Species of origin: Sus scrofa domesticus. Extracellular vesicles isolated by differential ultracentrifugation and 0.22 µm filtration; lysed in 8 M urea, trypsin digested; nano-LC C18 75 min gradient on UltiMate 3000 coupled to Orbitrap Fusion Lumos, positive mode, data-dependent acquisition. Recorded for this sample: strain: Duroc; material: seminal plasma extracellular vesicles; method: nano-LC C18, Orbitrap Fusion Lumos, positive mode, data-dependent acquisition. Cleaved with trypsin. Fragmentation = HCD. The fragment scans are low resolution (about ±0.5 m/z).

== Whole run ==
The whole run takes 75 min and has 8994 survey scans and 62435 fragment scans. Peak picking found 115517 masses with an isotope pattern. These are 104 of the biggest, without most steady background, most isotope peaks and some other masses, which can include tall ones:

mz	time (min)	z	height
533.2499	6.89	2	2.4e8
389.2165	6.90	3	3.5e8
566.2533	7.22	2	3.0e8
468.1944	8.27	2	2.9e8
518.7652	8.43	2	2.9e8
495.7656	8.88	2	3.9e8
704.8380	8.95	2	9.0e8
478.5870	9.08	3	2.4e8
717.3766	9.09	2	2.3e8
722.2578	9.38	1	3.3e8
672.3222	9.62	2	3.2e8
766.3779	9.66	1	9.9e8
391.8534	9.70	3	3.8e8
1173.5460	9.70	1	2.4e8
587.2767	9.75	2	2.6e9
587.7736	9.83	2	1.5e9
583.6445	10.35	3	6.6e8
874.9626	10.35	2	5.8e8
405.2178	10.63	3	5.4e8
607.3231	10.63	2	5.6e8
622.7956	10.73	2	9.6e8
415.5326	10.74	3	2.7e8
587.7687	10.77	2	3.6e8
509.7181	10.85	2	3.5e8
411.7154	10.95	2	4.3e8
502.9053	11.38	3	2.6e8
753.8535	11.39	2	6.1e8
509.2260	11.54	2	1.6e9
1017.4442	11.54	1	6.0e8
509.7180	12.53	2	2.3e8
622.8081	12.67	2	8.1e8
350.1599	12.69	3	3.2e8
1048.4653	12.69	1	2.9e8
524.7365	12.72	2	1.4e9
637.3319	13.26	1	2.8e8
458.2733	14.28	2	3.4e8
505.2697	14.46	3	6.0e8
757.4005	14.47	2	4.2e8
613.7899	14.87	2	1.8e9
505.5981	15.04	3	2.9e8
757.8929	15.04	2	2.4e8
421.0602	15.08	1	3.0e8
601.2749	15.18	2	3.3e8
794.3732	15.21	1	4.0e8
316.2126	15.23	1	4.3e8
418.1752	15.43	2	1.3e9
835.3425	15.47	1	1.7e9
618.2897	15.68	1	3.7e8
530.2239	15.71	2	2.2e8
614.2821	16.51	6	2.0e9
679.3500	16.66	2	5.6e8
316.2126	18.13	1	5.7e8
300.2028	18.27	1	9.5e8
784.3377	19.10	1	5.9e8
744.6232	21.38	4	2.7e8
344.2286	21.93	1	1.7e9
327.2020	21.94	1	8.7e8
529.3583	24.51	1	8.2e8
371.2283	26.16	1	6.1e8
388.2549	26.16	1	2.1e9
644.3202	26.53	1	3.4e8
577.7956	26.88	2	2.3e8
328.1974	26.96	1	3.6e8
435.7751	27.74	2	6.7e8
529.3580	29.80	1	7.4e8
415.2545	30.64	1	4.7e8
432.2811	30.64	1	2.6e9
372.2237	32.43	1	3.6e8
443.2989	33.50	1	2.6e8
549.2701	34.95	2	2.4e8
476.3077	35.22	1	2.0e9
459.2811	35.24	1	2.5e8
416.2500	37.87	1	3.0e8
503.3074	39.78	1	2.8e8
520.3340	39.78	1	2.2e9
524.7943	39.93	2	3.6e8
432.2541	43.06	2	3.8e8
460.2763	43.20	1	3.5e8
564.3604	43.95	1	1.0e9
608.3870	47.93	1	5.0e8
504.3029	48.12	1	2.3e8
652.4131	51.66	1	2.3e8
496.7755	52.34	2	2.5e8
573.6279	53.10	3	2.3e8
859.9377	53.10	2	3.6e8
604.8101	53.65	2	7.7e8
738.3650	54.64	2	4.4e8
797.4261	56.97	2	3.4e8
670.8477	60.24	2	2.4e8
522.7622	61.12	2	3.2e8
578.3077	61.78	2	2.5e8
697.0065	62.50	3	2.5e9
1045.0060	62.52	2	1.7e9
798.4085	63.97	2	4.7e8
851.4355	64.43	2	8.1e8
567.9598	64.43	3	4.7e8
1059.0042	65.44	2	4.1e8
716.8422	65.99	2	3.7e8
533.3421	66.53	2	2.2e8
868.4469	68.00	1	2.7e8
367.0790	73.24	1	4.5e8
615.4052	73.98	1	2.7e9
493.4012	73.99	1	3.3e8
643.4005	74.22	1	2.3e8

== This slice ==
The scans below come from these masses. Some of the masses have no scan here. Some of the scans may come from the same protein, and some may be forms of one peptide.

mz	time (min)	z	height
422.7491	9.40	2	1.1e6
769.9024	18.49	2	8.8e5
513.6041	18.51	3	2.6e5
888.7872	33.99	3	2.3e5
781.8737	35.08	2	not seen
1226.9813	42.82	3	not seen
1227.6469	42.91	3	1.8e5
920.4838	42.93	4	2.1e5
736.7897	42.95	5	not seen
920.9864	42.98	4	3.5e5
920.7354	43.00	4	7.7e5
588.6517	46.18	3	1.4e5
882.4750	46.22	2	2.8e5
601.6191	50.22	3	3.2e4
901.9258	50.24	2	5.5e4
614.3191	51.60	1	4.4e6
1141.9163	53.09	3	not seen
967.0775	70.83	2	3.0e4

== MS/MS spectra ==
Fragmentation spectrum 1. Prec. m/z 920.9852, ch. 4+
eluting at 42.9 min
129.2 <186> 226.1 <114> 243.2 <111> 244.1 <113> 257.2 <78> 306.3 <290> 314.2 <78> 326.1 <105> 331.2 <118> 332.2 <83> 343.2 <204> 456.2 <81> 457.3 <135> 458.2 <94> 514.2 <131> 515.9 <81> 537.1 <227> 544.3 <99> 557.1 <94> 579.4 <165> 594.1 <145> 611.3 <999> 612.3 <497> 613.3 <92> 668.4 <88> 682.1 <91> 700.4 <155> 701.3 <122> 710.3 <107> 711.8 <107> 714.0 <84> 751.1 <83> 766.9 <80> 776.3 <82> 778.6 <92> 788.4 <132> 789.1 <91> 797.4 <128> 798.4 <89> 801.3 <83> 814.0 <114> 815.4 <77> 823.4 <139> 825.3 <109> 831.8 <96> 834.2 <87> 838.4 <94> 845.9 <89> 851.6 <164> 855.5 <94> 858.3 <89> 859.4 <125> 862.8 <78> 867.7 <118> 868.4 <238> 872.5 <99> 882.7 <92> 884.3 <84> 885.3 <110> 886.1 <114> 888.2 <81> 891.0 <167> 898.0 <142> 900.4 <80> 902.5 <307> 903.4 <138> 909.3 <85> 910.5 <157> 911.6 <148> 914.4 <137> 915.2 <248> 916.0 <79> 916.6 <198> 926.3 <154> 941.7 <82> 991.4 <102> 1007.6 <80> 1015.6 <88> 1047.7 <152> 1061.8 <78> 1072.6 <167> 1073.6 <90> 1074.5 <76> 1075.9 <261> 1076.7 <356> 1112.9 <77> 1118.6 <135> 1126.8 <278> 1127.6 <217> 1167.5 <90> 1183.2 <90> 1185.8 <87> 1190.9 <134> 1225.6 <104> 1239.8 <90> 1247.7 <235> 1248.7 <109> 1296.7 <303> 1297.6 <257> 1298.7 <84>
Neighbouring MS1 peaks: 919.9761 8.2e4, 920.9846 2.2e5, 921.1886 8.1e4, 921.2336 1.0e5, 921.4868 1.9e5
Fragment matches: 343.2 y3 +PAR; 457.3 y4 +N; 514.2 y5 +G; 611.3 y6 +P; 306.3 y6++; 710.3 y7 +V; 797.4 y8 +S; 910.5 y9 +L; 1296.7 y13; 926.3 y18++; 1047.7 y20++ +DQ; 1126.8 y22++ +TG; 1190.9 y23++ +Q; 1247.7 y24++ +N; 257.2 b2 +KK; 129.2 b2++; 544.3 b5 +TAD; 700.4 b7 +GV; 801.3 b8 +T; 914.4 b9 +L; 1015.6 b10 +T; 1072.6 b11 +G; 915.2 b18++; 1112.9 b33+++; 941.7 b19-H2O++; 612.3 y6 M+1; 1073.6 b11 M+1; 1297.6 y13 M+1
Proposed sequence: KKTADGVTLTGINQTGDQALQNKPSSDLSVPGNPAR selected as M+2 (75%) or KKTADGVTLTGINQTGDQALQN[+0.9840]KPSSDLSVPGNPAR selected as M+1 (10%) or KKTADGVTLTGIN[+0.9840]QTGDQALQNKPSSDLSVPGNPAR selected as M+1 (10%)
From: Protein kinase C and casein kinase substrate in neurons 2 (PACSIN2, A0A8D1LYW3)

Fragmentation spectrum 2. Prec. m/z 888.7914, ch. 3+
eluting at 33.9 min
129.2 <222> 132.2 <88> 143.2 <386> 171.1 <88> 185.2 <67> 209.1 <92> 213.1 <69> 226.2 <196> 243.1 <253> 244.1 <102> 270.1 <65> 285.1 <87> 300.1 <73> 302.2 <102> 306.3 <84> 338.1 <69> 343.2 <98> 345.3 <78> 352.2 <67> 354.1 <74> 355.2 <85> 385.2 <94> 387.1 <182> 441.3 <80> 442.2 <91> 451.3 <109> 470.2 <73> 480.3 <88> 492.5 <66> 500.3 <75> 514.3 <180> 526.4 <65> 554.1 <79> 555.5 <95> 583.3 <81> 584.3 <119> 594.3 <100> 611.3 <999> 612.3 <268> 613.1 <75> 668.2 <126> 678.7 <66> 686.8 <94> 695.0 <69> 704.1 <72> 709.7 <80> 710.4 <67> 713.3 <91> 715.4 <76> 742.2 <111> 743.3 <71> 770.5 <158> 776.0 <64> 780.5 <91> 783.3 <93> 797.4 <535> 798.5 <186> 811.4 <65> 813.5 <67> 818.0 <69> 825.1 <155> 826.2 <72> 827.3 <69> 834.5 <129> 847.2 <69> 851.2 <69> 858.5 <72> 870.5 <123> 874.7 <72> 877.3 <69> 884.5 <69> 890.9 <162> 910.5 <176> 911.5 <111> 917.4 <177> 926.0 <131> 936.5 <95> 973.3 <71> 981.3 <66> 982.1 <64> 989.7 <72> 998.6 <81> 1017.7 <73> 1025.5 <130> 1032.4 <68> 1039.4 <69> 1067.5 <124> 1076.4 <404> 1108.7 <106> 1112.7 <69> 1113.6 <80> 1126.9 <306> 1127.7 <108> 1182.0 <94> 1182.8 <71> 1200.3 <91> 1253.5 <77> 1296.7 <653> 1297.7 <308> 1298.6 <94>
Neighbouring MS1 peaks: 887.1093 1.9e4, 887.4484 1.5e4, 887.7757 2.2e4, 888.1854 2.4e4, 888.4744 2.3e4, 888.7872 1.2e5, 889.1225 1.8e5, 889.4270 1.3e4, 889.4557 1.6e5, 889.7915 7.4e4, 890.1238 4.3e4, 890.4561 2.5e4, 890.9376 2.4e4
Fragment matches: 343.2 y3 +PAR; 611.3 y6 +PGN; 306.3 y6++; 710.4 y7 +V; 797.4 y8 +S; 910.5 y9 +L; 1025.5 y10 +D; 1112.7 y11 +S; 1296.7 y13 +PS; 713.3 y14++ +K; 890.9 y17++ +LQN; 1126.9 y22++; 171.1 b2 +GI; 285.1 b3 +N; 998.6 b10; 825.1 y16-H2O++; 668.2 b7-H2O; 143.2 a2; 514.3 y5 or b5; 594.3 y6-NH3 or y17+++; 1076.4 y21++ or b21++; 612.3 y6 M+1; 798.5 y8 M+1; 911.5 y9 M+1; 1297.7 y13 M+1
Proposed sequence: GINQTGDQALQNKPSSDLSVPGNPAR (90%)
From: Protein kinase C and casein kinase substrate in neurons 2 (PACSIN2, A0A8D1LYW3)

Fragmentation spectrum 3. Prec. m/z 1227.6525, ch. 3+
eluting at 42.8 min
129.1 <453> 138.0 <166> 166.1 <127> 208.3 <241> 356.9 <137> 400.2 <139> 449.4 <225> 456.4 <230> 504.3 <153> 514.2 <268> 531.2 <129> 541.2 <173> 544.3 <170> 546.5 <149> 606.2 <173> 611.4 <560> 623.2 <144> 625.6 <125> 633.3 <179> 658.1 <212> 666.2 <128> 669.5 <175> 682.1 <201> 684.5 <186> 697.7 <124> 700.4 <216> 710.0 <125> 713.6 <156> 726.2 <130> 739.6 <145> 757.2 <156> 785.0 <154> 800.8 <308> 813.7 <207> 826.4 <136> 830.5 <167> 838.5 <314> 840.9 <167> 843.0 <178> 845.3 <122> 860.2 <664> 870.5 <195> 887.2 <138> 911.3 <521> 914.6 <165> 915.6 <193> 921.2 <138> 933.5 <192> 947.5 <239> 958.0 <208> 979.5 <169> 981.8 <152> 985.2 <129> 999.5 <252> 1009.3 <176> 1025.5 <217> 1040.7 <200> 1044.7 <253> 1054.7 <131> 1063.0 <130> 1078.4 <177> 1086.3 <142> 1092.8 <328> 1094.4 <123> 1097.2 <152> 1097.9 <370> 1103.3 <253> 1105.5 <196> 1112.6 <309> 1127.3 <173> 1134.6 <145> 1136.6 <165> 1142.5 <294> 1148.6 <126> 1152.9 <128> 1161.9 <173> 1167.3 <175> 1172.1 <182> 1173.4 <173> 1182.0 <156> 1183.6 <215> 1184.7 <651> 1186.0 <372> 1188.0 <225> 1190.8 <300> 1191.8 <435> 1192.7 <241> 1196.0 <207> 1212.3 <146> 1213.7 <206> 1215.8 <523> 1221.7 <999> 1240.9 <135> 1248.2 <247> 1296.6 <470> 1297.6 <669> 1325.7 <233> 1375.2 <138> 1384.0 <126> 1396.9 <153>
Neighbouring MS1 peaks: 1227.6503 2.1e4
Fragment matches: 514.2 y5; 611.4 y6 +P; 1025.5 y10; 1112.6 y11 +S; 1296.6 y13 +PS; 1190.8 y23++; 1184.7 y35+++; 129.1 b2++ +KK; 544.3 b5 +TAD; 700.4 b7 +GV; 914.6 b9 +TL; 1240.9 b24++; 1054.7 b11-H2O
Proposed sequence: KKTADGVTLTGINQTGDQALQNKPSSDLSVPGNPAR selected as M+2 (35%) or KKTADGVTLTGIN[+0.9840]QTGDQALQNKPSSDLSVPGNPAR selected as M+1 (10%) or KKTADGVTLTGINQTGDQALQN[+0.9840]KPSSDLSVPGNPAR selected as M+1 (5%) or KKTADGVTLTGINQTGDQ[+0.9840]ALQNKPSSDLSVPGNPAR selected as M+1 (5%)
From: Protein kinase C and casein kinase substrate in neurons 2 (PACSIN2, A0A8D1LYW3), if the peptide is right

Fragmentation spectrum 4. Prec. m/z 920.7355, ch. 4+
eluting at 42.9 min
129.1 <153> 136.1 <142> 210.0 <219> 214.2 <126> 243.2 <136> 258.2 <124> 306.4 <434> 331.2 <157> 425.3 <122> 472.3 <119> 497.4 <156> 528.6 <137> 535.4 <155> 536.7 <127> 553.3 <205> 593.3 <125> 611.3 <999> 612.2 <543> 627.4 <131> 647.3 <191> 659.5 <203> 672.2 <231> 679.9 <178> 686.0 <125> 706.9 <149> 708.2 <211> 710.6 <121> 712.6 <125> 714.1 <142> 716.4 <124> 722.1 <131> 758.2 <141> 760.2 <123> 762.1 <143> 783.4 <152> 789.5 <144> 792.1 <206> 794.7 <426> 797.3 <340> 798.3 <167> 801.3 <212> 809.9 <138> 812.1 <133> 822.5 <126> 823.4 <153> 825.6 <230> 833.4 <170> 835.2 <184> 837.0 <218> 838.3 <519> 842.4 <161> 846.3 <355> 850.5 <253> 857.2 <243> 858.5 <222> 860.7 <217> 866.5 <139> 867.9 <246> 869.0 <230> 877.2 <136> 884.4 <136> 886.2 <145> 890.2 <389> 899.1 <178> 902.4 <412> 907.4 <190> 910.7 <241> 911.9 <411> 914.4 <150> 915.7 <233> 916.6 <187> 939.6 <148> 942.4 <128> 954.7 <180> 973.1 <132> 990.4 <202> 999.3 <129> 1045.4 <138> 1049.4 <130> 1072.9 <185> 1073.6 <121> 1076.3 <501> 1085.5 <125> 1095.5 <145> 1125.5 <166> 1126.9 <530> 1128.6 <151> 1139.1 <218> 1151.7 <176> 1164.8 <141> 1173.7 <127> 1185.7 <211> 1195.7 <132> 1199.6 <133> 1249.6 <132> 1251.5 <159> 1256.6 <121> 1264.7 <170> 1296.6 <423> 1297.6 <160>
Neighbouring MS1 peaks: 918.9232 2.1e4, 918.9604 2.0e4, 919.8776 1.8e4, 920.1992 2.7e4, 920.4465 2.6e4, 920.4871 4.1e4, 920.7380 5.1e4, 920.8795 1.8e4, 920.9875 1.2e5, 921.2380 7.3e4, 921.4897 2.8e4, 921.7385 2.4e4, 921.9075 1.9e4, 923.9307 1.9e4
Fragment matches: 611.3 y6; 306.4 y6++; 710.6 y7 +V; 797.3 y8 +S; 910.7 y9 +L; 1199.6 y12 +SSD; 1296.6 y13 +P; 1076.3 y21++; 1126.9 y22++ +T; 129.1 b2++ +KK; 801.3 b8; 914.4 b9 +L; 1185.7 b12 +TGI; 1095.5 y11-NH3; 783.4 b8-H2O; 593.3 b12++ or y6-H2O; 798.3 y8 M+1; 1297.6 y13 M+1
Proposed sequence: KKTADGVTLTGINQTGDQALQNKPSSDLSVPGNPAR selected as M+1 (80%)
From: Protein kinase C and casein kinase substrate in neurons 2 (PACSIN2, A0A8D1LYW3), if the peptide is right

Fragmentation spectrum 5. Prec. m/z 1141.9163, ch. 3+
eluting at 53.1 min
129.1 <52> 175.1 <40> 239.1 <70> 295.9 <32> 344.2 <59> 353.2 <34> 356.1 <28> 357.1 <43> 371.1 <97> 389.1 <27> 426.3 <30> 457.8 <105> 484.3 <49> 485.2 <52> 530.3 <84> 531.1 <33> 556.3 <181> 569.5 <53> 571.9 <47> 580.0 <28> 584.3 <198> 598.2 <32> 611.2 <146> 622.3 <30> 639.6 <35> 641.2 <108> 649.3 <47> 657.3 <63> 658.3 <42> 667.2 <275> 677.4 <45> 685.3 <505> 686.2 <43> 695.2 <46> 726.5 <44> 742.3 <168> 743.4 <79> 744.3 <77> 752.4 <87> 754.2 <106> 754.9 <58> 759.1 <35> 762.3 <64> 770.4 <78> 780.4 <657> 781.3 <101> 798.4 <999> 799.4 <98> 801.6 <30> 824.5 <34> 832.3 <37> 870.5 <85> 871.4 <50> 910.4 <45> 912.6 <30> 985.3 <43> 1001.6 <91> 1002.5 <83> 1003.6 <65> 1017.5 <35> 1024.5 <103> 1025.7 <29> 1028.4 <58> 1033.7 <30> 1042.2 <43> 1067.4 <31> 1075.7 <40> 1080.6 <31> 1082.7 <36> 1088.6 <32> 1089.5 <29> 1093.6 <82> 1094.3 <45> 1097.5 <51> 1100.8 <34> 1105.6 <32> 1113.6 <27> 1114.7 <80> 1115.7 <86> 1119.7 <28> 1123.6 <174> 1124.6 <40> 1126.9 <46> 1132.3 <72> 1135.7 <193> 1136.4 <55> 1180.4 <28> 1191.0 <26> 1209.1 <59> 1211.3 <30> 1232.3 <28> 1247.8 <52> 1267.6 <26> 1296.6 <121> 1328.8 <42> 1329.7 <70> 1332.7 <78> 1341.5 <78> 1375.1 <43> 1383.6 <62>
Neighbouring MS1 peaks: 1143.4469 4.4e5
Fragment matches: 175.1 y1 +R; 611.2 y6; 910.4 y9 +LSV; 1296.6 y13; 1247.8 y24++; 1332.7 y26++ +GI; 1329.7 b14; 780.4 y8-NH3; 798.4 b9-H2O; 1135.7 precursor-H2O+++; 781.3 y8-NH3 M+1; 799.4 b9-H2O M+1
Proposed sequence: TADGVTLTGINQTGDQALQNKPSSDLSVPGNPAR selected as M+1 (60%)
From: Protein kinase C and casein kinase substrate in neurons 2 (PACSIN2, A0A8D1LYW3), if the peptide is right

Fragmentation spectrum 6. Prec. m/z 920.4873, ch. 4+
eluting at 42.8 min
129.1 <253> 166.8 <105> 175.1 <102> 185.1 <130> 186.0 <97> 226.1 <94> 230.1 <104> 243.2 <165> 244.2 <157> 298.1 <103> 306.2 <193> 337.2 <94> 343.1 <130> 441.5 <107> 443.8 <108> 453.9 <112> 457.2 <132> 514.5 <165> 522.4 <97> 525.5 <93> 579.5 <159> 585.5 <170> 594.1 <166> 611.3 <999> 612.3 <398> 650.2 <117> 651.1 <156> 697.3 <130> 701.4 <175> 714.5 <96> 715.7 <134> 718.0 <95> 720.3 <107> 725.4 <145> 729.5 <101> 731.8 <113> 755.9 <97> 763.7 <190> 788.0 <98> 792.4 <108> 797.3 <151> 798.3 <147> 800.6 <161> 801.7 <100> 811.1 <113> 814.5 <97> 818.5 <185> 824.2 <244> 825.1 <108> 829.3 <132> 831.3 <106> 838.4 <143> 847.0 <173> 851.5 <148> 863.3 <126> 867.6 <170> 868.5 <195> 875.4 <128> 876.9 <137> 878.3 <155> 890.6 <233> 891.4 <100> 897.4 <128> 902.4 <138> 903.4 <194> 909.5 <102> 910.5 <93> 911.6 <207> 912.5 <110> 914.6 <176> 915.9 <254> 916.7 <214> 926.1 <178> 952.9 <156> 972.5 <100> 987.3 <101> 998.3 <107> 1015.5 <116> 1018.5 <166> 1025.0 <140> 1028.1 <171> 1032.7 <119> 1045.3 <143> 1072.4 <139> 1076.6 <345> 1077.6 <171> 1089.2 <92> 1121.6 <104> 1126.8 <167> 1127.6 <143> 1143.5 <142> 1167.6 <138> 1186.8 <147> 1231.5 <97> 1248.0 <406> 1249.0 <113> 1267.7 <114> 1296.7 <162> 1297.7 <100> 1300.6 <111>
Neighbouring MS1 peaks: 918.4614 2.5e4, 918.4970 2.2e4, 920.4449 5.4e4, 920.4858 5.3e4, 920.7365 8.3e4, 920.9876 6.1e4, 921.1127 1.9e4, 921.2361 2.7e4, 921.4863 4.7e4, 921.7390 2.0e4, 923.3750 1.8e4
Against scan 2, this peptide measures about 1014.57 Da heavier. The peaks in common include that scan's y3, y6, y8, y13 and y22++.
Fragment matches: 175.1 y1 +R; 343.1 y3 +PA; 457.2 y4 +N; 611.3 y6 +PG; 797.3 y8 +SV; 1296.7 y13; 926.1 y18++; 1126.8 y22++; 1248.0 y24++ +NQ; 129.1 b2++ +KK; 914.6 b9; 1015.5 b10 +T; 714.5 b14++ or b21+++; 612.3 y6 M+1; 1297.7 y13 M+1
Proposed sequence: KKTADGVTLTGINQTGDQALQNKPSSDLSVPGNPAR (99%)
From: Protein kinase C and casein kinase substrate in neurons 2 (PACSIN2, A0A8D1LYW3)

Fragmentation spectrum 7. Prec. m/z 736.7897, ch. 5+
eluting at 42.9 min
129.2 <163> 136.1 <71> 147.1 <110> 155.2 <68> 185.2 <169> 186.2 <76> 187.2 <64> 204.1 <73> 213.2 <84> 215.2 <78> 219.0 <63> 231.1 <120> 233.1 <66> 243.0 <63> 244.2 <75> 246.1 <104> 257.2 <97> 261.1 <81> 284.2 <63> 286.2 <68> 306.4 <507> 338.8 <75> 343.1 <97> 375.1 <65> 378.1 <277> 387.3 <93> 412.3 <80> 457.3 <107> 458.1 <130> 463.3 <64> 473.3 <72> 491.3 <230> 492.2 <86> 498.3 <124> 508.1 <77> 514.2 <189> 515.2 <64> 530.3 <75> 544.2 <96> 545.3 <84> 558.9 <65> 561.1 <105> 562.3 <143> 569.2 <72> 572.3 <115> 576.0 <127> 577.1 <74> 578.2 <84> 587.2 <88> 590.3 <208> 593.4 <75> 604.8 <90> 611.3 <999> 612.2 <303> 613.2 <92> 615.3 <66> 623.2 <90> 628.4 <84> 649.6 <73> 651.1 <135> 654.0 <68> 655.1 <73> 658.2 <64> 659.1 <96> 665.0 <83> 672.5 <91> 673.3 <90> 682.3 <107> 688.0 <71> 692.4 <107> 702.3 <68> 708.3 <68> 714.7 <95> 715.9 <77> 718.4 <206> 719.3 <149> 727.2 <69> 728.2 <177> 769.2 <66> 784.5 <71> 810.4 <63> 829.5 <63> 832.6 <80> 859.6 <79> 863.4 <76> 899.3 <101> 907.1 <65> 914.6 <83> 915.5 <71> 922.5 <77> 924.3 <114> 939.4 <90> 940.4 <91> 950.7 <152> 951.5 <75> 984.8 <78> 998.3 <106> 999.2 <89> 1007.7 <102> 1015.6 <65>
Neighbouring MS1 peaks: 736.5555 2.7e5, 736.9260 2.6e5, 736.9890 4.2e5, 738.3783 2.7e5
Fragment matches: 246.1 y2 +AR; 343.1 y3 +P; 457.3 y4 +N; 514.2 y5 +G; 611.3 y6 +P; 306.4 y6++; 257.2 b2 +KK; 129.2 b2++; 544.2 b5 +TAD; 914.6 b9; 1015.6 b10 +T; 950.7 b19++; 692.4 y7-H2O; 412.3 b4-NH3; 682.3 b7-H2O; 714.7 b14++ or b21+++; 515.2 y5 M+1; 612.2 y6 M+1
Proposed sequence: KKTADGVTLTGINQTGDQALQNKPSSDLSVPGNPAR selected as M+1 (60%) or KKTADGVTLTGIN[+0.9840]QTGDQALQNKPSSDLSVPGNPAR (25%)
From: Protein kinase C and casein kinase substrate in neurons 2 (PACSIN2, A0A8D1LYW3)

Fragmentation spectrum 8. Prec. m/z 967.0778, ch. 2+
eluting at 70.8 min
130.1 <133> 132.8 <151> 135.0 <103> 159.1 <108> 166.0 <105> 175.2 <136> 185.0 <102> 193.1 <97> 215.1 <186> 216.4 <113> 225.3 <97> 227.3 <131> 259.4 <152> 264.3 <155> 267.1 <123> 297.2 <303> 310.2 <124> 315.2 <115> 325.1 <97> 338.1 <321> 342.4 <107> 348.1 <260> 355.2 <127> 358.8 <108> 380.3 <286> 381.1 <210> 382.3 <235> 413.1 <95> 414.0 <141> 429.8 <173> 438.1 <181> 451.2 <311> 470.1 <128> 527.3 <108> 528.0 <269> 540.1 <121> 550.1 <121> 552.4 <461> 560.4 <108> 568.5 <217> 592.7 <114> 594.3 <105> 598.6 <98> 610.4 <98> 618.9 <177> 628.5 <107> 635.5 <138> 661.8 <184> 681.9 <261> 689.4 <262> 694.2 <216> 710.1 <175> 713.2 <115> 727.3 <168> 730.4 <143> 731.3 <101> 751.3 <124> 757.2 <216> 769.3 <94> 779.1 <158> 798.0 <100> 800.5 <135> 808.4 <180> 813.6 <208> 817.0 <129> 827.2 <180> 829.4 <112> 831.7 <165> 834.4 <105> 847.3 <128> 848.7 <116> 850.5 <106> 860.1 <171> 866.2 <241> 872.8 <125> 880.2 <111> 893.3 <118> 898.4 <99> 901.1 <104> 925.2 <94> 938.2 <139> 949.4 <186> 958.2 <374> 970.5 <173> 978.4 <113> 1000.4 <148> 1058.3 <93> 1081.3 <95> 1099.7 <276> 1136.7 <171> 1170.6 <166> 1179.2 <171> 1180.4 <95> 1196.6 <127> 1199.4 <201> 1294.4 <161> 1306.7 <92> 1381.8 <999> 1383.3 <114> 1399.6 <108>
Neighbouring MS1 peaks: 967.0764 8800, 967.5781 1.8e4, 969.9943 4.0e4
Fragment matches: 560.4 y5; 689.4 y6 +E; 1099.7 y10; 1170.6 y11 +A; 1381.8 y13 +PN; 225.3 b2 +[-17.0265]-QL; 338.1 b3 +L; 451.2 b4 +L; 552.4 b5 +T; 834.4 b8 +PNA; 310.2 a3; 958.2 precursor-H2O++
Proposed sequence: [-17.0265]-QLLLTPNAVVIVEDAKVK (75%)
From: Unconventional myosin-Ic (A0A480XYS9), if the peptide is right

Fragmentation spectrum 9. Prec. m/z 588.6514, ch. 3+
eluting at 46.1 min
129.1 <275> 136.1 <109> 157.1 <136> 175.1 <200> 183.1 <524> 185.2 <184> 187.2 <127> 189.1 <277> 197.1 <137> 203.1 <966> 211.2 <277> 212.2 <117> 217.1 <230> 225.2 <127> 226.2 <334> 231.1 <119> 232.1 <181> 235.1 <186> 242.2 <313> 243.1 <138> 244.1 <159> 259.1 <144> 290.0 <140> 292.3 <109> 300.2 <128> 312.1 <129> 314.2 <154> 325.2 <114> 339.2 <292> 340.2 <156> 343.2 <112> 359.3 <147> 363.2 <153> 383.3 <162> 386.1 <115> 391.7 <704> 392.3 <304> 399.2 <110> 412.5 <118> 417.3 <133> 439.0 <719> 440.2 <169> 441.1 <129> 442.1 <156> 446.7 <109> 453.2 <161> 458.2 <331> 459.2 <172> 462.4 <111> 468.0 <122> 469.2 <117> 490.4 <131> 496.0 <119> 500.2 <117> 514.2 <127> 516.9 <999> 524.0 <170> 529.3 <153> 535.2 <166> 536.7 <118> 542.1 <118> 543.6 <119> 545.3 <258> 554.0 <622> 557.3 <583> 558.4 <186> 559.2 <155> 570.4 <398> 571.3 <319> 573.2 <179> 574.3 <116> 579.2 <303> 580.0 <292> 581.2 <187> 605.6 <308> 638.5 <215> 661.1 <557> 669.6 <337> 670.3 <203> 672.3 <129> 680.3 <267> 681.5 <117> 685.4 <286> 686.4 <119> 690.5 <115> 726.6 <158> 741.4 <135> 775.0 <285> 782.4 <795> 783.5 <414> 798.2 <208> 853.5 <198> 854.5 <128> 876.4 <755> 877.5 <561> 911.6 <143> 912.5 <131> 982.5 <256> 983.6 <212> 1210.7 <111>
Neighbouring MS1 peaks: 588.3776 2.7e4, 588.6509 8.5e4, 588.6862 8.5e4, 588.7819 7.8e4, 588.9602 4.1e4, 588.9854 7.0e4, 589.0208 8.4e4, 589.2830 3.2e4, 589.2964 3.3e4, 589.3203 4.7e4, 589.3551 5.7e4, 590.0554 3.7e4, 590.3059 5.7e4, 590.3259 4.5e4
Fragment matches: 175.1 y1 +R; 290.0 y2 +D; 453.2 y3 +Y; 680.3 y5 +VK; 876.4 y7 +PV; 439.0 y7++; 524.0 y9++ +AV; 605.6 y10++ +Y; 669.6 y11++ +Q; 516.9 y13+++ +PI; 217.1 b2 +SE; 314.2 b3 +P; 157.1 y1-H2O; 189.1 a2; 136.1 immonium Y; 681.5 y5 M+1
Proposed sequence: SEPIQYAVPVVKYDR (90%)
From: Unconventional myosin-Ic (A0A480XYS9)

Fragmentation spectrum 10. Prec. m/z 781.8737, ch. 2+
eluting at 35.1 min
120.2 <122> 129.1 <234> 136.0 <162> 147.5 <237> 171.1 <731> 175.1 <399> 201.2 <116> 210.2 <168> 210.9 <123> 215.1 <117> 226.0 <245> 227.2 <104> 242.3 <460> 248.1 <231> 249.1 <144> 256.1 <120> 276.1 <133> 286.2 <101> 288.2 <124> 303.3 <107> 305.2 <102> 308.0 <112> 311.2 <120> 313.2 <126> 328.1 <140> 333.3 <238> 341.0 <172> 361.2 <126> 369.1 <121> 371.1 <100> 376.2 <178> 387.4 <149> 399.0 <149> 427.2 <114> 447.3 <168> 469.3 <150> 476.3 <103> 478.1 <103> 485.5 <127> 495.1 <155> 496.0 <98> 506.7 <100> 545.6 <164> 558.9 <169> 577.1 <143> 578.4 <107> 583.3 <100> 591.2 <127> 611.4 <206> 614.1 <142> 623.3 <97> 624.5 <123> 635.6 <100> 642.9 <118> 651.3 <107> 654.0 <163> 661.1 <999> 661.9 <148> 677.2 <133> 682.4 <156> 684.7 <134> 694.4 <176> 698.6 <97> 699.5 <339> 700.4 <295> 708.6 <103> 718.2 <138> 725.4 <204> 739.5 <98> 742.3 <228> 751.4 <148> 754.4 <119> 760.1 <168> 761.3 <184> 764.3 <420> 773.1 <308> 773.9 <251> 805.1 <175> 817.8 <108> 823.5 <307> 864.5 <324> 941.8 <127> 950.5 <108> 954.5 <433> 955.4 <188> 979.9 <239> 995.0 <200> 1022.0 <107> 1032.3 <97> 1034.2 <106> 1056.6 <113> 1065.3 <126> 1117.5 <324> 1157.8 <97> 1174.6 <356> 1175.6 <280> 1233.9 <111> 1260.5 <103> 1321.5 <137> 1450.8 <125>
Fragment matches: 248.1 y2 +TK; 376.2 y3 +K; 447.3 y4 +A; 694.4 y6 +C[+57.0215]S; 823.5 y7 +E; 954.5 y8 +M; 1117.5 y9 +Y; 1174.6 y10 +G; 1321.5 y11 +F; 661.1 y11++; 725.4 y13++ +GA; 171.1 b2 +IG; 242.3 b3 +A; 129.1 y1-H2O; 591.2 b6-H2O; 361.2 a4; 773.1 precursor-H2O++; 120.2 immonium F; 136.0 immonium Y; 955.4 y8 M+1; 1175.6 y10 M+1
Proposed sequence: IGAFGYMEC[+57.0215]SAKTK (99%)
From: Ras homolog family member A (RHOA, A0A8D1Q376)

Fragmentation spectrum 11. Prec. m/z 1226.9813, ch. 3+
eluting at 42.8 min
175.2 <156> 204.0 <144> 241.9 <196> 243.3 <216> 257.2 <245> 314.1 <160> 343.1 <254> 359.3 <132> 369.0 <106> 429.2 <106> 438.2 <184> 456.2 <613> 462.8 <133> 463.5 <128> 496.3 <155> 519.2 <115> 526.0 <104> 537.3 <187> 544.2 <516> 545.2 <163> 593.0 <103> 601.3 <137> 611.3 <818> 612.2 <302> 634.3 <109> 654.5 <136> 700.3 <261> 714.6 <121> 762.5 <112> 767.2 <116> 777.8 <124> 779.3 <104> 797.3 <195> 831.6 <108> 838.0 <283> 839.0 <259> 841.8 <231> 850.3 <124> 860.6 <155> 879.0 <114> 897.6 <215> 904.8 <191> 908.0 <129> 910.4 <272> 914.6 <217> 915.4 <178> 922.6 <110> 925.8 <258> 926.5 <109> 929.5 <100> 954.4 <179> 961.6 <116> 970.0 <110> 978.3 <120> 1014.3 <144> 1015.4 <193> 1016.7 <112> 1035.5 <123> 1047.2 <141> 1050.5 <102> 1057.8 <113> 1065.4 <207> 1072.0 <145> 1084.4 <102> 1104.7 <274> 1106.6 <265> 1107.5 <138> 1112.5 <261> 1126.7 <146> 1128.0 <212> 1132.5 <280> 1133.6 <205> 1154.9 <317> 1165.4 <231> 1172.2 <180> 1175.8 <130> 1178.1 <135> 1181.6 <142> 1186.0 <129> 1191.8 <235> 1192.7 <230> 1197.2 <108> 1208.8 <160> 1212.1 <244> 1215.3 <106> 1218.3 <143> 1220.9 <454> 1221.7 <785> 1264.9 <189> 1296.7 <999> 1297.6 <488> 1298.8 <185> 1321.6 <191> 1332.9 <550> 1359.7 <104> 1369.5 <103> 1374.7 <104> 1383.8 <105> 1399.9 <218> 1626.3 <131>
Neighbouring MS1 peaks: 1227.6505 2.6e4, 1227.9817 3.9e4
Same neutral mass as scan 6, in a different charge state and at about the same time. Shared peaks include scan 6's b9, y1, y3, y6, y8, y13 and y22++.
Fragment matches: 175.2 y1 +R; 343.1 y3 +PA; 611.3 y6 +PGN; 797.3 y8 +SV; 910.4 y9 +L; 456.2 y9++; 1112.5 y11 +SD; 1296.7 y13 +PS; 1126.7 y22++; 1332.9 y26++; 1626.3 y32++; 257.2 b2 +KK; 429.2 b4 +TA; 544.2 b5 +D; 601.3 b6 +G; 700.3 b7 +V; 914.6 b9 +TL; 1128.0 b22++; 714.6 b14++ or b21+++; 1181.6 y12-H2O or y23-H2O++; 1220.9 precursor-H2O+++; 545.2 b5 M+1; 612.2 y6 M+1; 1297.6 y13 M+1
Proposed sequence: KKTADGVTLTGINQTGDQALQNKPSSDLSVPGNPAR (99%)
From: Protein kinase C and casein kinase substrate in neurons 2 (PACSIN2, A0A8D1LYW3)

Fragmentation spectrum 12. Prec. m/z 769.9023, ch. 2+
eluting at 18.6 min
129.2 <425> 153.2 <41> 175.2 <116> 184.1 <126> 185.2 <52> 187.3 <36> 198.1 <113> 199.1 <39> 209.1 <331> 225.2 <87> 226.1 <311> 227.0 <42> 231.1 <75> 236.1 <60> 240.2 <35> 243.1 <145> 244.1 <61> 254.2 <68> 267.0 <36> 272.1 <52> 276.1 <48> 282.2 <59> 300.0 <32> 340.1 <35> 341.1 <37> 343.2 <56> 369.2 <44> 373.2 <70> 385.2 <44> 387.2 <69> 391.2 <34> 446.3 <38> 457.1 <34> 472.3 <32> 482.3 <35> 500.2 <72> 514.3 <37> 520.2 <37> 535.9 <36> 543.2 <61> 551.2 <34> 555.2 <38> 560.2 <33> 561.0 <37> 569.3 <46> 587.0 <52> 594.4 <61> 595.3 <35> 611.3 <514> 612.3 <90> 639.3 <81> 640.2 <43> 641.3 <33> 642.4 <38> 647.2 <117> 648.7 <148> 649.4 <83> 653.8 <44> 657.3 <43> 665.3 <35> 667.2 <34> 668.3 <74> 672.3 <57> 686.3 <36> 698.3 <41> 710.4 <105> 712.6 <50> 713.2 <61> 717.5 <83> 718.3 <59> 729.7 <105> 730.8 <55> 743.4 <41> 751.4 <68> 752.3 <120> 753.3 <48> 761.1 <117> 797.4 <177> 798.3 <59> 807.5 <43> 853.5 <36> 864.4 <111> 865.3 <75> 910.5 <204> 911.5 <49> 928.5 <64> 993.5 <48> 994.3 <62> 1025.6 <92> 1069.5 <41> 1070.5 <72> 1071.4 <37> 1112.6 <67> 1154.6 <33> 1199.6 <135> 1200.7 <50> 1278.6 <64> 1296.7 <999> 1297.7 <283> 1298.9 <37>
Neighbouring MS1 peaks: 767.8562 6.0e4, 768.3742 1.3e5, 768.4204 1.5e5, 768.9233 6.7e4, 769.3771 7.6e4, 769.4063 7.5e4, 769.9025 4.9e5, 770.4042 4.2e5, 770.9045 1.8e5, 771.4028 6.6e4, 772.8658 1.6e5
Compared with scan 2, the neutral mass is about 1125.56 Da lighter. Shared peaks include scan 2's y3, y6, y7, y8, y9, y11 and y13.
Fragment matches: 175.2 y1 +R; 343.2 y3 +PA; 611.3 y6 +PGN; 710.4 y7 +V; 797.4 y8 +S; 910.5 y9 +L; 1112.6 y11 +SD; 1199.6 y12 +S; 1296.7 y13 +P; 243.1 b2 +NK; 928.5 b9; 594.4 y6-NH3; 1278.6 y13-H2O; 225.2 b2-H2O; 226.1 b2-NH3; 1025.6 y10 or b10; 761.1 precursor-H2O++; 798.3 y8 M+1; 1200.7 y12 M+1; 1297.7 y13 M+1
Proposed sequence: NKPSSDLSVPGNPAR (99%)
From: Protein kinase C and casein kinase substrate in neurons 2 (PACSIN2, A0A8D1LYW3)

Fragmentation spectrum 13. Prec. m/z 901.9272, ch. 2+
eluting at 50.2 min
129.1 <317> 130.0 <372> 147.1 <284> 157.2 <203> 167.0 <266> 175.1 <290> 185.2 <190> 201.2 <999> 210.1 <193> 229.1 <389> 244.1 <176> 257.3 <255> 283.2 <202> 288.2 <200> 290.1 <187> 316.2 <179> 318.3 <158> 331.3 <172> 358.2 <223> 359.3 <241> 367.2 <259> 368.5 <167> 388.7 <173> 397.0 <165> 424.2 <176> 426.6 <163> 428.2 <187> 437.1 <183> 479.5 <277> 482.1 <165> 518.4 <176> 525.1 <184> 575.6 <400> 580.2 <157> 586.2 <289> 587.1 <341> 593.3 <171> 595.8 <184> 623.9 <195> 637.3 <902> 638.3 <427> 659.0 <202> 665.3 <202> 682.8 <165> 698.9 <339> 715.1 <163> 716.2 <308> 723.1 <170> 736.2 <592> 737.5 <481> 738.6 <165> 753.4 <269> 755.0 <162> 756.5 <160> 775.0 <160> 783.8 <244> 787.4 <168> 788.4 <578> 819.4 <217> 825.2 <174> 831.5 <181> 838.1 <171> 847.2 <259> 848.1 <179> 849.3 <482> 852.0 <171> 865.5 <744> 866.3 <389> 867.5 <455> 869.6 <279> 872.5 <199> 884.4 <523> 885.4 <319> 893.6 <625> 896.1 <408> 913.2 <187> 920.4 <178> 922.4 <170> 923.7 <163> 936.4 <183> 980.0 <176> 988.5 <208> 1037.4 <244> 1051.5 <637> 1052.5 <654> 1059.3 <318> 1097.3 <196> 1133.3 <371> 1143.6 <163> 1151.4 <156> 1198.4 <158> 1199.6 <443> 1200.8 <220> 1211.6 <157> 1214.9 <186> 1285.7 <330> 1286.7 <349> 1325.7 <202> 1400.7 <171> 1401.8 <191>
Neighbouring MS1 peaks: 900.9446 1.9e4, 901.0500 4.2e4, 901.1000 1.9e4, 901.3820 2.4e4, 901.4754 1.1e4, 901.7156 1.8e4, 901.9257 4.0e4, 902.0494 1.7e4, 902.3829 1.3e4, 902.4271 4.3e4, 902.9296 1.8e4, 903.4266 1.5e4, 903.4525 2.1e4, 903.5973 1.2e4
Fragment matches: 175.1 y1 +R; 580.2 y4 +NYK; 637.3 y5 +G; 736.2 y6 +V; 865.5 y7 +E; 1051.5 y8 +W; 1198.4 y9 +F; 1285.7 y10 +S; 1400.7 y11 +D; 229.1 b2 +EV; 316.2 b3 +S; 157.2 y1-H2O; 587.1 b6-H2O; 920.4 b8-H2O; 201.2 a2; 288.2 a3; 638.3 y5 M+1; 866.3 y7 M+1
Proposed sequence: EVSSDSFWEVGNYKR (99%)
From: Protein kinase C and casein kinase substrate in neurons 2 (PACSIN2, A0A8D1LYW3)

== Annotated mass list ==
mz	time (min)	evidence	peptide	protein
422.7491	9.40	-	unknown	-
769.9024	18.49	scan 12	NKPSSDLSVPGNPAR	PACSIN2
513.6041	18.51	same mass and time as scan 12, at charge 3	NKPSSDLSVPGNPAR	PACSIN2
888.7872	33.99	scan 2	GINQTGDQALQNKPSSDLSVPGNPAR	PACSIN2
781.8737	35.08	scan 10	IGAFGYMEC[+57.0215]SAKTK	RHOA
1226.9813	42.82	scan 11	KKTADGVTLTGINQTGDQALQNKPSSDLSVPGNPAR	PACSIN2
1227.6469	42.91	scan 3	KKTADGVTLTGINQTGDQALQNKPSSDLSVPGNPAR selected as M+2 (only a guess)	PACSIN2, if the peptide is right
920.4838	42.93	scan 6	KKTADGVTLTGINQTGDQALQNKPSSDLSVPGNPAR	PACSIN2
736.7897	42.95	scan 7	KKTADGVTLTGINQTGDQALQNKPSSDLSVPGNPAR selected as M+1 (uncertain)	PACSIN2
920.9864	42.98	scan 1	KKTADGVTLTGINQTGDQALQNKPSSDLSVPGNPAR selected as M+2 (uncertain)	PACSIN2
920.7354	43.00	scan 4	KKTADGVTLTGINQTGDQALQNKPSSDLSVPGNPAR selected as M+1 (uncertain)	PACSIN2, if the peptide is right
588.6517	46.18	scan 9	SEPIQYAVPVVKYDR	Unconventional myosin-Ic (A0A480XYS9)
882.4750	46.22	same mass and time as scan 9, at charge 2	SEPIQYAVPVVKYDR	Unconventional myosin-Ic (A0A480XYS9)
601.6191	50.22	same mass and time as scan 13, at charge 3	EVSSDSFWEVGNYKR	PACSIN2
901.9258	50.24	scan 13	EVSSDSFWEVGNYKR	PACSIN2
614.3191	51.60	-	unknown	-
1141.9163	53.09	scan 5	TADGVTLTGINQTGDQALQNKPSSDLSVPGNPAR selected as M+1 (uncertain)	PACSIN2, if the peptide is right
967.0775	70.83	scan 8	[-17.0265]-QLLLTPNAVVIVEDAKVK (uncertain)	Unconventional myosin-Ic (A0A480XYS9), if the peptide is right

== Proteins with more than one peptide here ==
- Scans 1, 2, 6, 7, 11, 12 and 13: 4 peptides of Protein kinase C and casein kinase substrate in neurons 2 (PACSIN2, A0A8D1LYW3). These scans cover residues 12-26 and 318-353 of its 561 residues. Scans 3, 4 and 5 may belong here too.